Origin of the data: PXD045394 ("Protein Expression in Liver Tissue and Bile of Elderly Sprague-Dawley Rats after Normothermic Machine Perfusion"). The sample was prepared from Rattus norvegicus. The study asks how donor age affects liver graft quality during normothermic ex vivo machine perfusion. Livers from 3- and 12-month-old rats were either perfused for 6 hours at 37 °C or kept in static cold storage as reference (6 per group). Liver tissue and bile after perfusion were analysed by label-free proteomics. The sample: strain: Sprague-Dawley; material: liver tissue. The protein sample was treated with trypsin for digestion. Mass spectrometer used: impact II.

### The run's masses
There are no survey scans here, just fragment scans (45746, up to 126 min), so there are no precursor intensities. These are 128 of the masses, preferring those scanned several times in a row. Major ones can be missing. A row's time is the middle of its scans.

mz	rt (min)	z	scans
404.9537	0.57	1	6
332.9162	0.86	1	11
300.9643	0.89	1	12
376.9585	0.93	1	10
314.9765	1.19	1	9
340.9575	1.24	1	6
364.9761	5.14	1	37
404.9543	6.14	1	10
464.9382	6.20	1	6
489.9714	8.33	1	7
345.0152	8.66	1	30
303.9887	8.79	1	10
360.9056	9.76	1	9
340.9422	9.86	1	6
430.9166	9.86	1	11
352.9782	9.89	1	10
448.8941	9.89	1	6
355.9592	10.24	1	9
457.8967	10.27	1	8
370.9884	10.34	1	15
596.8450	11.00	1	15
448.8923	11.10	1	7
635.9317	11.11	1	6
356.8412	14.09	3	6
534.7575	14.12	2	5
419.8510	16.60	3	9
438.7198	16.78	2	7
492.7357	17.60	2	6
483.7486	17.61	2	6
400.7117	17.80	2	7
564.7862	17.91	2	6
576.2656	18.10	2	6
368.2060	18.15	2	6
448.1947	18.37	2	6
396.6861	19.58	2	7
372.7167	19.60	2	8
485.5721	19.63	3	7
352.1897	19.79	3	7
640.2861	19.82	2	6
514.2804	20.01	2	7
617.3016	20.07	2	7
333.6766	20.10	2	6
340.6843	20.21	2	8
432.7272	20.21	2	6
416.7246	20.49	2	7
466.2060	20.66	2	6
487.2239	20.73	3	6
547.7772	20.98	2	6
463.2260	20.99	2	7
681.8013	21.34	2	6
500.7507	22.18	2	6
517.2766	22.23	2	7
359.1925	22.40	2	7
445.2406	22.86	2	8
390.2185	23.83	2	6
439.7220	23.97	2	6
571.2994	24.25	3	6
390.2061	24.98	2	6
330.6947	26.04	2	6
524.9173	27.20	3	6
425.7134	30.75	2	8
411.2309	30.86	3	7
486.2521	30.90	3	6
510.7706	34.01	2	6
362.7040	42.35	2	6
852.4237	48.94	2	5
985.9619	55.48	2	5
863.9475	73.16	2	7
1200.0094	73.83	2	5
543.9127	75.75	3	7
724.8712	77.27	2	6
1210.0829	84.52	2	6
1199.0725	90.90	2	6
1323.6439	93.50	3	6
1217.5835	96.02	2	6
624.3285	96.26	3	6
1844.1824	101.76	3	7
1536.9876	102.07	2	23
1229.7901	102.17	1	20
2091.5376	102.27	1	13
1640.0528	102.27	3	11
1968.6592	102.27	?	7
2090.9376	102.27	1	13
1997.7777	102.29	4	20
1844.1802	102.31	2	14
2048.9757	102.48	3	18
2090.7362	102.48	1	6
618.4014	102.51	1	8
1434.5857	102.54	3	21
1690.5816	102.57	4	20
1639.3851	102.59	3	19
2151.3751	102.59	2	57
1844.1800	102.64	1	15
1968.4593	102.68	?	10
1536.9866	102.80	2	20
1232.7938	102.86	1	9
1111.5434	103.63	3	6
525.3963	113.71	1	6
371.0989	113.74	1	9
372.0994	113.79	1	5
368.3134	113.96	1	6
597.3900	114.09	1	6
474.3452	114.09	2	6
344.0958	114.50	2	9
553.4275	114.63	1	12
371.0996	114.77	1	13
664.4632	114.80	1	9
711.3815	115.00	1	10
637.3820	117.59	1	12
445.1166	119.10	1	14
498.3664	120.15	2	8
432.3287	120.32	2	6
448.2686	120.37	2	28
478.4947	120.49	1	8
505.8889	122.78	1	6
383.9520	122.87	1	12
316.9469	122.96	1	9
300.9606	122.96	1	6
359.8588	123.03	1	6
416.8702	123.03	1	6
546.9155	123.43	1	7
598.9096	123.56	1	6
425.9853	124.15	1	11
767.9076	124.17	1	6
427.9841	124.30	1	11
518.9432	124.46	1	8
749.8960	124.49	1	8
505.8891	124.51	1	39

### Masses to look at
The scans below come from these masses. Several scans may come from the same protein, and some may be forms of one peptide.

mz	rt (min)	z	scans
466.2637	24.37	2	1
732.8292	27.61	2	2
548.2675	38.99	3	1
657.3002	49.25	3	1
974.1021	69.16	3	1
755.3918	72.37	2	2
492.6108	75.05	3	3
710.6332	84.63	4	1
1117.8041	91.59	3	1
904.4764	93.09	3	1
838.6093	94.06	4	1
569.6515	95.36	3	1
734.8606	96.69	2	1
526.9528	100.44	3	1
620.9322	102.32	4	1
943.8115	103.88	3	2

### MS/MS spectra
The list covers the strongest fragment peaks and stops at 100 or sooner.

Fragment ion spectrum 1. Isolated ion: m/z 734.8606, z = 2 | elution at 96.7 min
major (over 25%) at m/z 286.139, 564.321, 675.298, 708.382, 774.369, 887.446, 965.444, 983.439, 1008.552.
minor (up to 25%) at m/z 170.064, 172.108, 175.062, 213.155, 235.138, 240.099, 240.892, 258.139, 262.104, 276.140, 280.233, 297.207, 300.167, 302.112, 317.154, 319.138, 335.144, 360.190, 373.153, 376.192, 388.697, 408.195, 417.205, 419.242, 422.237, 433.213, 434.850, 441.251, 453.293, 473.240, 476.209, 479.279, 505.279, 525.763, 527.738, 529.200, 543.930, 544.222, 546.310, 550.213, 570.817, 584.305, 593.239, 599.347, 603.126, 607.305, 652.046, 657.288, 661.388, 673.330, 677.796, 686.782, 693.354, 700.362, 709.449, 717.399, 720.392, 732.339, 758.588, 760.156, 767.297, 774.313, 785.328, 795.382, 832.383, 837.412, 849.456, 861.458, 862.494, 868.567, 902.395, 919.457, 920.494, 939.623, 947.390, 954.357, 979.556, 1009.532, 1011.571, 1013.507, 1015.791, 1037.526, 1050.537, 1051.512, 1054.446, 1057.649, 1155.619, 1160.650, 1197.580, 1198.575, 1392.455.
Top candidate: [Carbamyl]-EIFAQEAFAPFR
Chance of being right: 0.40
Labelled peaks: b2 286.14; y3 419.24; b3 433.21; y6 708.38; b7 832.38; y7 837.41

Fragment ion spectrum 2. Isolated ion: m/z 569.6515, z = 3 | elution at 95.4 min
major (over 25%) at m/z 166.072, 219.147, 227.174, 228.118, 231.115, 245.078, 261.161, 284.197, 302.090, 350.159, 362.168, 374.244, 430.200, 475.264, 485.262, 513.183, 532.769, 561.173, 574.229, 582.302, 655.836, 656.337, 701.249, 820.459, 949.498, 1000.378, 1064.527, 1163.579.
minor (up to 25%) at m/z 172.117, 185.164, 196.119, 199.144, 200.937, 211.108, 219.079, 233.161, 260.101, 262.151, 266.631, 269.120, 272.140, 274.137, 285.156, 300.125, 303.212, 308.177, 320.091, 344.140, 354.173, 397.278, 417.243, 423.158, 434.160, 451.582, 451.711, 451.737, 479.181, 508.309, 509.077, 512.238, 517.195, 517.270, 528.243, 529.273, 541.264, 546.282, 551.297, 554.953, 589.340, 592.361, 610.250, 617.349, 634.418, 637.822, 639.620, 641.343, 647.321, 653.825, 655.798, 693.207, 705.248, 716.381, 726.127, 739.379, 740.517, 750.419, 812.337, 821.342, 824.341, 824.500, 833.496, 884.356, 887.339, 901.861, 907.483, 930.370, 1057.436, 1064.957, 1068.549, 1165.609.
Top candidate: GLLLFVDEADAFLRK
Chance of being right: 0.99
Labelled peaks: b3 284.20; y2 303.21; b4 397.28; y9²⁺ 532.77; y10²⁺ 582.30; y11-NH3²⁺ 647.32; y11²⁺ 655.84; y7 820.46; y8 949.50; y9 1064.53

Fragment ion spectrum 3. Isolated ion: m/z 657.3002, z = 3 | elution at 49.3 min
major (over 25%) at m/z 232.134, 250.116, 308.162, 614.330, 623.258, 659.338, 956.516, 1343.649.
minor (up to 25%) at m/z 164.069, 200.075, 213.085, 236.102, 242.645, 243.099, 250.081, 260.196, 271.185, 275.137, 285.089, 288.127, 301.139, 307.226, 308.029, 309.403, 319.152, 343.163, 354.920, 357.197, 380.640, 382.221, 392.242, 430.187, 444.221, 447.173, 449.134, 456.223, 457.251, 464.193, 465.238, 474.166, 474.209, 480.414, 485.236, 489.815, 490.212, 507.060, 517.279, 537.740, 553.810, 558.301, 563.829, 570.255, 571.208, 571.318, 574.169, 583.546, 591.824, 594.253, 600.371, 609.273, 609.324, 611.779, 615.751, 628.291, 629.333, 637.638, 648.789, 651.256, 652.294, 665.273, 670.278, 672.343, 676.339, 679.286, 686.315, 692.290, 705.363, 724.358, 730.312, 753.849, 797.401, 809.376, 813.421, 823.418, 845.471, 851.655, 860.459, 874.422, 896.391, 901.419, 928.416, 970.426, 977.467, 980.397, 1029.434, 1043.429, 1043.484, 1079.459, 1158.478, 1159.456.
Top candidate: YNWYYHTEAQPGLDGR
Chance of being right: 0.90
Labelled peaks: a2 250.12; b3-NH3 447.17; b3 464.19; y5 517.28; y6 614.33; b10-NH3²⁺ 670.28; y13²⁺ 753.85; y8 813.42; y12 1343.65

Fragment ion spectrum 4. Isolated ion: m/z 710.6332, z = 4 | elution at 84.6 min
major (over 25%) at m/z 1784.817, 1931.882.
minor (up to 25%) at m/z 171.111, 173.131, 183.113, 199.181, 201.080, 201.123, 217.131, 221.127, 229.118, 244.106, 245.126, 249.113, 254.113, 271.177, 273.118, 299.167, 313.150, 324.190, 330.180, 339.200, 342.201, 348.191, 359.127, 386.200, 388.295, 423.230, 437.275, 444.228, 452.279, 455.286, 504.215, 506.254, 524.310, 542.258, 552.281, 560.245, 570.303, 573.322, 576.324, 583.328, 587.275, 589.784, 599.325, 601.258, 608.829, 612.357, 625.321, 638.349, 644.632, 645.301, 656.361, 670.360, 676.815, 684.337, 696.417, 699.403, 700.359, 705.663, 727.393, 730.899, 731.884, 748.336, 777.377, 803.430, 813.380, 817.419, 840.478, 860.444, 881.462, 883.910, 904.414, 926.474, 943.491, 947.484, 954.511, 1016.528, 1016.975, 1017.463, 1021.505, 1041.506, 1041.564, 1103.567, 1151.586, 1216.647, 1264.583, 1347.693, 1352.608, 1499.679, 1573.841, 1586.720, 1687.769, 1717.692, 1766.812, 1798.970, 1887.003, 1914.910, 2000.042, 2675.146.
Top candidate: EVILSGGAINSPQLLMLSGVGNADDLKK
Chance of being right: 0.99
Labelled peaks: a2 201.12; b2 229.12; internal SGGA 273.12; internal SPQ 313.15; b3-H2O 324.19; internal PQL 339.20; b3 342.20; internal AINS 386.20; y3 388.30; b4-H2O 437.28; b4 455.29; b5-H2O 524.31; y11²⁺ 552.28; internal PQLLM 583.33; y12²⁺ 608.83; b7-H2O 638.35; b7 656.36; a8 699.40; b8 727.39; y14²⁺ 730.90; y7 803.43; b9 840.48; y8 860.44; y18²⁺ 943.49; b10 954.51; y10 1016.53; b11 1041.56; y11 1103.57; y12 1216.65; y13 1347.69; y15 1573.84; y17 1798.97; y19 2000.04

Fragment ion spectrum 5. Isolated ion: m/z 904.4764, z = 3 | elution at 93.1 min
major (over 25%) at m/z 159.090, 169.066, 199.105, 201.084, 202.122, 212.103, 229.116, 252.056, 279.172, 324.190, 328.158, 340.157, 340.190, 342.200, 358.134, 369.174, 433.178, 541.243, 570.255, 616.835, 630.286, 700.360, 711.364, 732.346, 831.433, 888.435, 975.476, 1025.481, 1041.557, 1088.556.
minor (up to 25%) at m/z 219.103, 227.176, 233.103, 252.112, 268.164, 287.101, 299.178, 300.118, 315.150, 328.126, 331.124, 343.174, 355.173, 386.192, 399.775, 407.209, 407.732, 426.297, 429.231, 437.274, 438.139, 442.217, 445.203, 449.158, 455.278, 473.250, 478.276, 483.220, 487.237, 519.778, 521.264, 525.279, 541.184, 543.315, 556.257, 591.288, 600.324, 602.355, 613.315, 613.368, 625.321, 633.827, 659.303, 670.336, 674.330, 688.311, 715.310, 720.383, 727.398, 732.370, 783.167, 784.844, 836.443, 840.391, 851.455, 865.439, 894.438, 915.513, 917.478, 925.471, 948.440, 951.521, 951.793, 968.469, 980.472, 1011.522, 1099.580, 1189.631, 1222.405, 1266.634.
Relative to scan 4, this peptide measures about 128.10 Da lighter. Recurring here: that scan's b2, b3, b4, b8 and b11. Shifted by that mass: that scan's y8 to 732.35 (y7 here), y10 to 888.44 (y9 here), y11 to 975.48 (y10 here), y12 to 1088.56 (y11 here).
Top candidate: EVILSGGAINSPQLLMLSGVGNADDLK
Chance of being right: 0.90
Labelled peaks: b2 229.12; b3-H2O 324.19; internal GVGN 328.16; b3 342.20; internal GNAD 358.13; y8-H2O²⁺ 407.21; b4-H2O 437.27; b4 455.28; b8 727.40; y7 732.35; y8 831.43; y9 888.44; y10 975.48; b11 1041.56; y11 1088.56

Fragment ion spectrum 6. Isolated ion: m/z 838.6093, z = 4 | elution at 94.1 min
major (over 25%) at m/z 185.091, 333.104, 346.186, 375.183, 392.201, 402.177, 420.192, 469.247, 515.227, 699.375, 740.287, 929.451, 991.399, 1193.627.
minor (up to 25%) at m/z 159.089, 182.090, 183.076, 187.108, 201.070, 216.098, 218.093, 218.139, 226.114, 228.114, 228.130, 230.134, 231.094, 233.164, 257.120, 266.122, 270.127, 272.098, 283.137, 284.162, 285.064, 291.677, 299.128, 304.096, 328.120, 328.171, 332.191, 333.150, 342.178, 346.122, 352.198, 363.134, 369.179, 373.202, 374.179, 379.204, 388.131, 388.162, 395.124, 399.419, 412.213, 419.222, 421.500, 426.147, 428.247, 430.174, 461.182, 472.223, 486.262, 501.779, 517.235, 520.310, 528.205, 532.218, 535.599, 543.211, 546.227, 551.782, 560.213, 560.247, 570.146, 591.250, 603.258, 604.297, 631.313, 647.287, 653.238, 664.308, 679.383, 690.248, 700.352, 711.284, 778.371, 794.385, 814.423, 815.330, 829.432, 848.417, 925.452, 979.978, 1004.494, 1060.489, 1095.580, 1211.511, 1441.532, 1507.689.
Top candidate: QAGYPFTEDMN[Deamidated]GFQQEGFGWMDMTIHQGK
Chance of being right: 0.60
Also possible: QAGYPFTEDMNGFQQEGFGWMDMTIHQGK via the M+1 peak (0.25)
A deamidated peptide is hard to tell from a heavier isotope of the unmodified one.
Labelled peaks (top candidate): Imm-W 159.09; b2-H2O 182.09; b2-NH3 183.08; y2-NH3 187.11; b3 257.12; y5²⁺ 291.68; internal MN[Deamidated]G 304.10; y3 332.19; internal TED 346.12; internal TIH 352.20; b4-H2O 402.18; b4 420.19; y4 469.25; b5 517.24; b6-NH3 647.29; b6 664.31; y7 814.42; y8 929.45; b9-H2O 991.40; y9 1060.49; y13 1507.69

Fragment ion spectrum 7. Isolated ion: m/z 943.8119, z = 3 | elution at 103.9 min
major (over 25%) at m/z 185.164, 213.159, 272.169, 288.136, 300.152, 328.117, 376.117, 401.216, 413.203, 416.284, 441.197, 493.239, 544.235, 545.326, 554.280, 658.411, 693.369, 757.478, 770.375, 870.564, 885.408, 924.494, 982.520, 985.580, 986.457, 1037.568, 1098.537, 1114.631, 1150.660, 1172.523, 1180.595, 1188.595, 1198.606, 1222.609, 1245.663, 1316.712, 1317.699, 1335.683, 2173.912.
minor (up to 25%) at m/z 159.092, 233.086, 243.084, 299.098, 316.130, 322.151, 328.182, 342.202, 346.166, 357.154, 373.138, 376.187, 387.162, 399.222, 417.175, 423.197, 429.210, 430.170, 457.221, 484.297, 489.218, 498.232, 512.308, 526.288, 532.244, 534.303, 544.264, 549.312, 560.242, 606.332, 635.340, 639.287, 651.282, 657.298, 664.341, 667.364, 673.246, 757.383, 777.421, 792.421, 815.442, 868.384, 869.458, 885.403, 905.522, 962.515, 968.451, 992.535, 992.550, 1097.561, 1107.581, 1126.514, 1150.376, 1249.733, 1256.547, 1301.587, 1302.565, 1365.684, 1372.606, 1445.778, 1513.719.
Top candidate: VIPSHTSFLDTWEAMEDLVIEGLVK
Chance of being right: 0.99
Labelled peaks: Imm-W 159.09; a2 185.16; b2 213.16; internal IEG 300.15; internal PSH 322.15; internal VIE 342.20; internal MED 376.12; internal FLD 376.19; internal WEA 387.16; internal VIEG 399.22; y4 416.28; internal TWE 417.18; internal PSHT 423.20; y9-H2O²⁺ 484.30; b5 534.30; y5 545.33; y10-NH3²⁺ 549.31; b6 635.34; internal PSHTSF 657.30; y6 658.41; y7 757.48; b8 869.46; y8 870.56; b9 982.52; y9 985.58; b10 1097.56; y10 1114.63; b11-H2O 1180.60; b11 1198.61; y11 1245.66; y12 1316.71; y24²⁺ 1365.68; b13 1513.72

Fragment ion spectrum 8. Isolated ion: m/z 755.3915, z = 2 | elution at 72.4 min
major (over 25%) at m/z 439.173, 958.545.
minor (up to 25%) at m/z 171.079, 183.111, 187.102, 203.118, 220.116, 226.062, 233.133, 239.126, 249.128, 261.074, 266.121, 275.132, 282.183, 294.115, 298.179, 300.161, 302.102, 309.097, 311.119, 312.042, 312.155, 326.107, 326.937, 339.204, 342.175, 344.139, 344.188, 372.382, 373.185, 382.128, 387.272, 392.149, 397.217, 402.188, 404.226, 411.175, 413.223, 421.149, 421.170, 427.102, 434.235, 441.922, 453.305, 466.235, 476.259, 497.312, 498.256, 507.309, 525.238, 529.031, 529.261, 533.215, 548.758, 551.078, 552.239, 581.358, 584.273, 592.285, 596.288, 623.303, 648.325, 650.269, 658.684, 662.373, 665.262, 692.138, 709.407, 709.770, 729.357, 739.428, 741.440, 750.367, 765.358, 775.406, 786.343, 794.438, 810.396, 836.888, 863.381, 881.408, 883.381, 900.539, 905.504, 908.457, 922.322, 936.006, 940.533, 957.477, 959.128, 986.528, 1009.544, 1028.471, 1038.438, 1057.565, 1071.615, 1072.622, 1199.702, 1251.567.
Top candidate: [Acetyl]-MHQIPTVGLGTWK
Chance of being right: 0.90
Labelled peaks: b2 311.12; a3 411.18; b3-H2O 421.17; y3 434.24; b3 439.17; b6 750.37; y9-H2O 940.53; y9 958.55; y10 1071.62; y11 1199.70

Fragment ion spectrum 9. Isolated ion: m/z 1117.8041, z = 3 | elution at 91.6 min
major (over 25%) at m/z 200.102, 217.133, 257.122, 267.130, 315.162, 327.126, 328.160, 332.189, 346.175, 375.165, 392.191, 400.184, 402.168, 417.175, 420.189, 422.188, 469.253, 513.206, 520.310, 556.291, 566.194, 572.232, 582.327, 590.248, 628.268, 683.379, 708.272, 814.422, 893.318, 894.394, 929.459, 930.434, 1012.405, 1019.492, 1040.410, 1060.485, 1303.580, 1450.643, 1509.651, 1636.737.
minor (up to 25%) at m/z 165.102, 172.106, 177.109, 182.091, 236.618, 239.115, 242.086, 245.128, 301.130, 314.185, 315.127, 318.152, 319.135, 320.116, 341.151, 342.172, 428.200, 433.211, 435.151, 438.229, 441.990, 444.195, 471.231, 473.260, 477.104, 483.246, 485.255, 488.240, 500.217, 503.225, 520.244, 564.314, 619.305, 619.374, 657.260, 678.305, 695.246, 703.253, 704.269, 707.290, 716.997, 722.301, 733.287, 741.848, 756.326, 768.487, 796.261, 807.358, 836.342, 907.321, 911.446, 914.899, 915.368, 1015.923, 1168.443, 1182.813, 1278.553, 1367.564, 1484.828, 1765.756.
Top candidate: QAGYPFTEDMN[Deamidated]GFQQEGFGWMDMTIHQGK
Chance of being right: 0.60
Also possible: QAGYPFTEDMNGFQQ[Deamidated]EGFGWMDMTIHQGK (0.25)
Labelled peaks (top candidate): a2 172.11; b2-H2O 182.09; b2 200.10; b3-H2O 239.12; b3 257.12; internal QEG 315.13; y3-NH3 315.16; y3 332.19; internal PFT 346.18; a4 392.19; b4-H2O 402.17; b4 420.19; y4 469.25; b5-NH3 500.22; y5 582.33; y6 683.38; y7 814.42; b8 894.39; y8-H2O 911.45; y8 929.46; y9 1060.49; y11 1303.58; y12 1450.64; y14 1636.74

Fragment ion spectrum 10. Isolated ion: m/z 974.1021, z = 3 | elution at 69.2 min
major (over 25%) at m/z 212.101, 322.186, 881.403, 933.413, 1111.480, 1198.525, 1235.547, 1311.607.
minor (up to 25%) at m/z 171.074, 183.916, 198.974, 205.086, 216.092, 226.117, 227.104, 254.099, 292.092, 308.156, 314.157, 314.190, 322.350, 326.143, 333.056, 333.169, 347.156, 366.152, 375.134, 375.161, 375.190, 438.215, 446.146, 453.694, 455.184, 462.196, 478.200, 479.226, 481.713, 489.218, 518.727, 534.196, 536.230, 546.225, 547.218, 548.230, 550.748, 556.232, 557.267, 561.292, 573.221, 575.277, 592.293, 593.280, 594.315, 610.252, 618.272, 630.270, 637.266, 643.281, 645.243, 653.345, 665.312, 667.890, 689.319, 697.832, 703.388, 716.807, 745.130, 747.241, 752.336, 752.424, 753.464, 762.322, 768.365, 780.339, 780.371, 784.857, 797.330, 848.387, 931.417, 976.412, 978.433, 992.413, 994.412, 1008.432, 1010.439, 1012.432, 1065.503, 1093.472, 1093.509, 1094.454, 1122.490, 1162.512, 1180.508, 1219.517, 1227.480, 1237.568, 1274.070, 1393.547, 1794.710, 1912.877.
Top candidate: STNPQDHPMINPNYLSTETDVEDFR
Chance of being right: 0.90
Labelled peaks: b2-H2O 171.07; y2 322.19; internal NPN 326.14; y5²⁺ 333.17; b11²⁺ 618.27; b6 643.28; y5 665.31; a7 752.34; b7-H2O 762.32; b7 780.34; y7 881.40; y8-H2O 992.41; b9 1008.43; y8 1010.44; y9-H2O 1093.47; y9-NH3 1094.45; y9 1111.48; y10-H2O 1180.51; y10 1198.53; b11 1235.55; y11 1311.61; y16 1912.88

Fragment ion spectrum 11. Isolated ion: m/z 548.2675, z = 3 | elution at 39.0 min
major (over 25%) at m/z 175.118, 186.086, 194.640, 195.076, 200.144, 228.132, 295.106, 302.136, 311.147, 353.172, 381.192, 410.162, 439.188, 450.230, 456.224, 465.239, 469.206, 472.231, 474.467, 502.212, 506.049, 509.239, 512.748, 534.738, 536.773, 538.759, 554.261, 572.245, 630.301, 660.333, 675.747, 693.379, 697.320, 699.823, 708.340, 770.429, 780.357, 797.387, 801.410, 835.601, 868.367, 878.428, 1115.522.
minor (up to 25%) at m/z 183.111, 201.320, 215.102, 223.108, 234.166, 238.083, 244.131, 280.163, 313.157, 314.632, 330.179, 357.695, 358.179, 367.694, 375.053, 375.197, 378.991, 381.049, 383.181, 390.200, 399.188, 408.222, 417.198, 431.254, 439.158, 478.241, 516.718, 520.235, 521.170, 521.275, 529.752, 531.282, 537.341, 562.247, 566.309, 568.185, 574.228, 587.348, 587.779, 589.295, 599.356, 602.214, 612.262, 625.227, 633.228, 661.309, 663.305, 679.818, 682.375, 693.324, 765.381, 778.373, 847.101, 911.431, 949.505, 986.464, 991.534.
Top candidate: NIGVSNFNHEQLDR
Chance of being right: 0.99
Labelled peaks: y1 175.12; b2 228.13; internal GVS 244.13; y6-H2O²⁺ 390.20; y7²⁺ 456.22; y8²⁺ 529.75; y4 531.28; y10²⁺ 630.30; y5 660.33; y11²⁺ 679.82; y12-NH3²⁺ 699.82; y12²⁺ 708.34; y6-NH3 780.36; y6 797.39; y7 911.43

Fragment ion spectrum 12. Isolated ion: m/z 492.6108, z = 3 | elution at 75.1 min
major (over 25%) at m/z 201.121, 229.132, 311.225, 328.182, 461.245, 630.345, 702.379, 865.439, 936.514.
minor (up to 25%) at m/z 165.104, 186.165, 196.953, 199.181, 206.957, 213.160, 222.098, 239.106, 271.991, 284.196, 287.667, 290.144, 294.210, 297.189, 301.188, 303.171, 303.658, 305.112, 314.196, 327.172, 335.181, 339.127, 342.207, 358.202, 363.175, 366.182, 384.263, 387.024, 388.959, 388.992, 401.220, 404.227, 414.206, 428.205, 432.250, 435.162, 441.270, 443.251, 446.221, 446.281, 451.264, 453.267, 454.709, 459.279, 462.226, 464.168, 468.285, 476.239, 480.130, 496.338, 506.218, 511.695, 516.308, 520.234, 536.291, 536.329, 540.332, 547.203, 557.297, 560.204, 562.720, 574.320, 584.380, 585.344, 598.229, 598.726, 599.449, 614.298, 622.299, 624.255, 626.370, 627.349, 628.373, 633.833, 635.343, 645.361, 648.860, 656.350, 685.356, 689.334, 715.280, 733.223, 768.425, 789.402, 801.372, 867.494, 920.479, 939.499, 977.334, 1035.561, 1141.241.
Top candidate: DIVLVAYGALGTQR
Chance of being right: 0.99
Labelled peaks: a2 201.12; internal LVA 284.20; y5²⁺ 287.67; y2 303.17; b3 328.18; y3 404.23; b4 441.27; y4 461.25; b5 540.33; y5-NH3 557.30; y5 574.32; y6-H2O 627.35; y6 645.36; y7-NH3 685.36; y7 702.38; y8 865.44; y10 1035.56

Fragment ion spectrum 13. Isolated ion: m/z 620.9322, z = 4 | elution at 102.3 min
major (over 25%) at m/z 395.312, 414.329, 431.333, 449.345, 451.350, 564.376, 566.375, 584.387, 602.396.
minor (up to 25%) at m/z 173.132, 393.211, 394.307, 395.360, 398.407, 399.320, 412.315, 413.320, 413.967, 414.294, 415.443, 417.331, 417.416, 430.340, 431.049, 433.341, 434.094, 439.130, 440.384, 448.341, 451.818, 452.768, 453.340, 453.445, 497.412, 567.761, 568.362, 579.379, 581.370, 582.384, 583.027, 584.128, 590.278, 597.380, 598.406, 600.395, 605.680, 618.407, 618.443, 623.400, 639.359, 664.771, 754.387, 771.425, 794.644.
Top candidate: no reliable match

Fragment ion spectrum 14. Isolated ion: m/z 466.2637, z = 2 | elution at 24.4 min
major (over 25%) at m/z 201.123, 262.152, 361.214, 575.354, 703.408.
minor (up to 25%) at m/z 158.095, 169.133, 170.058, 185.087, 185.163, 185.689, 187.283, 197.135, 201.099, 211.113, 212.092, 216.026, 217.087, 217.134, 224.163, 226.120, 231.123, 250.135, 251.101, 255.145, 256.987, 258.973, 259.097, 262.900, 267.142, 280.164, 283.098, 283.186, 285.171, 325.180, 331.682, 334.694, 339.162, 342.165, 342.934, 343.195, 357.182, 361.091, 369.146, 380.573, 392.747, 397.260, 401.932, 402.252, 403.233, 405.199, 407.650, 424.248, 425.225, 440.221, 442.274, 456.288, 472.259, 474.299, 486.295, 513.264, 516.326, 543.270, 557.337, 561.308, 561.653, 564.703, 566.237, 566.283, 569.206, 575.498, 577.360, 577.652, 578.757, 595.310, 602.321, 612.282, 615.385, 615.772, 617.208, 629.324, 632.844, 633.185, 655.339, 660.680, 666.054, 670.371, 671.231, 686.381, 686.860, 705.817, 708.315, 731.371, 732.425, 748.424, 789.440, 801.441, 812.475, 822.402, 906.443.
Top candidate: EVQTLVSR
Chance of being right: 0.99
Labelled peaks: y1-NH3 158.10; a2 201.12; y2 262.15; b3-H2O 339.16; internal QTL 343.20; b3 357.18; y3 361.21; b4-H2O 440.22; y4-H2O 456.29; y4 474.30; y5-H2O 557.34; y5 575.35; b6 670.37; y6-NH3 686.38; y6 703.41

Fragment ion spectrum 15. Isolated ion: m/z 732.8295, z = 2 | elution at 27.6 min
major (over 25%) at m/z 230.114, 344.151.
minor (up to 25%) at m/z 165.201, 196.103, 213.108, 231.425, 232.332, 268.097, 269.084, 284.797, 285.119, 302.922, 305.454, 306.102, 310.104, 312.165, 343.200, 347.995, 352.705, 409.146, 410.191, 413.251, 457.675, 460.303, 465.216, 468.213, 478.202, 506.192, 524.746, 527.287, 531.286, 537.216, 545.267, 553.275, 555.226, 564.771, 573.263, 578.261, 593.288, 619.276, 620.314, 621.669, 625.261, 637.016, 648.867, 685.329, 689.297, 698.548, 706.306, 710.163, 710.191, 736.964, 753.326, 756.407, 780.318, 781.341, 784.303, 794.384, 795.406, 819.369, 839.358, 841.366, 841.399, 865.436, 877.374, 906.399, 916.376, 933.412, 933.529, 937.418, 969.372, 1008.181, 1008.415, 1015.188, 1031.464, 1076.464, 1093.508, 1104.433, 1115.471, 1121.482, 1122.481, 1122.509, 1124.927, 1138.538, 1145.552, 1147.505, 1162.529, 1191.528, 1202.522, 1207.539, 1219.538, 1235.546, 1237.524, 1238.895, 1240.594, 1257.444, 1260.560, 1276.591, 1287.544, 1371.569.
Top candidate: STNPQDHPMINPN
Chance of being right: 0.99
Labelled peaks: y2 230.11; b3-H2O 285.12; y3 344.15; internal PQDH 478.20; internal PMINP 553.28; y10-NH3²⁺ 573.26; b6-H2O 625.26; y6 685.33; b7 780.32; b8 877.37; y8 937.42; b9 1008.42; y10 1162.53; b11 1235.55; y11 1276.59

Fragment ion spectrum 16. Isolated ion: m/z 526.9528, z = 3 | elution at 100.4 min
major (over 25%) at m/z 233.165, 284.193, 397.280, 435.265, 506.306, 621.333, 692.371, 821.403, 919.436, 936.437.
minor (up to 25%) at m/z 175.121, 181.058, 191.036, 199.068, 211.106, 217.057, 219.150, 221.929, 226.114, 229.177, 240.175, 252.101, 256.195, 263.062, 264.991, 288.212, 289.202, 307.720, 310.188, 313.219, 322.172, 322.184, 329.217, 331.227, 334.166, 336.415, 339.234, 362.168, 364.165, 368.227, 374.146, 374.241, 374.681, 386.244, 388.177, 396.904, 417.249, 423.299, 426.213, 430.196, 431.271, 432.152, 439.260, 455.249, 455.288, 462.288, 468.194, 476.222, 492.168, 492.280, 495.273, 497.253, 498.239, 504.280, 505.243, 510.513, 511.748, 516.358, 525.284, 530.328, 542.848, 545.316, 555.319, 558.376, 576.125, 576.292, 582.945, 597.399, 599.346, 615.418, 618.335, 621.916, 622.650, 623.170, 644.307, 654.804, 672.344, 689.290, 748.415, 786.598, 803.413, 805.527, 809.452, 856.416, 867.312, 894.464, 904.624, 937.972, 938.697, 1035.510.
Relative to scan 2, the neutral mass is about 128.10 Da lighter. Recurring here: scan 2's b3 and b4. Moved by the same mass: scan 2's y2 to 175.12 (y1 here), y7 to 692.37 (y6 here), y8 to 821.40 (y7 here), y9 to 936.44 (y8 here).
Top candidate: GLLLFVDEADAFLR
Chance of being right: 0.99
Labelled peaks: y1 175.12; b3 284.19; internal FVD 362.17; internal LLF 374.24; b4 397.28; y3 435.27; y4 506.31; y5 621.33; y6 692.37; y7-H2O 803.41; y7 821.40; y8 936.44; y9 1035.51

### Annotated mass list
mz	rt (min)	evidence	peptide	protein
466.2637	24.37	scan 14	EVQTLVSR	Chdh
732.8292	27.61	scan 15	STNPQDHPMINPN	Chdh
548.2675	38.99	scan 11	NIGVSNFNHEQLDR	Akr1e2
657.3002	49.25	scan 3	YNWYYHTEAQPGLDGR	Chdh
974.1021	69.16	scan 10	STNPQDHPMINPNYLSTETDVEDFR	Chdh
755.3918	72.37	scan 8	[Acetyl]-MHQIPTVGLGTWK	Akr1e2
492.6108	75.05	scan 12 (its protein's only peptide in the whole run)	DIVLVAYGALGTQR	Akr1c18 (rests on one peptide)
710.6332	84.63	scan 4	EVILSGGAINSPQLLMLSGVGNADDLKK	Chdh
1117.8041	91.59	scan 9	QAGYPFTEDMN[Deamidated]GFQQEGFGWMDMTIHQGK (uncertain)	Chdh
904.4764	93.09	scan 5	EVILSGGAINSPQLLMLSGVGNADDLK	Chdh
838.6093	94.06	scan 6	QAGYPFTEDMN[Deamidated]GFQQEGFGWMDMTIHQGK (uncertain)	Chdh
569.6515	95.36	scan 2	GLLLFVDEADAFLRK	Atad3a
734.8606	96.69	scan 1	[Carbamyl]-EIFAQEAFAPFR (only a guess)	Chdh, if the peptide is right
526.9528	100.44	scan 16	GLLLFVDEADAFLR	Atad3a
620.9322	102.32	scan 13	unknown	-
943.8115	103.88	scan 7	VIPSHTSFLDTWEAMEDLVIEGLVK	Akr1e2

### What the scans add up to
- Scans 2 and 16: 2 peptides of ATPase family AAA domain-containing protein 3A (Atad3a, Q3KRE0). These scans cover residues 404-418 of its 591 residues.
- Scans 3, 4, 5, 6, 9, 10, 14 and 15: 7 peptides of Choline dehydrogenase, mitochondrial (Chdh, Q6UPE0). These scans cover residues 108-123, 213-241, 262-269, 296-323 and 444-468 of its 599 residues. Scan 1 may belong here too.
- Scans 7, 8 and 11: 3 peptides of 1,5-anhydro-D-fructose reductase (Akr1e2, Q5U1Y4). These scans cover residues 1-13 and 122-160 of its 301 residues.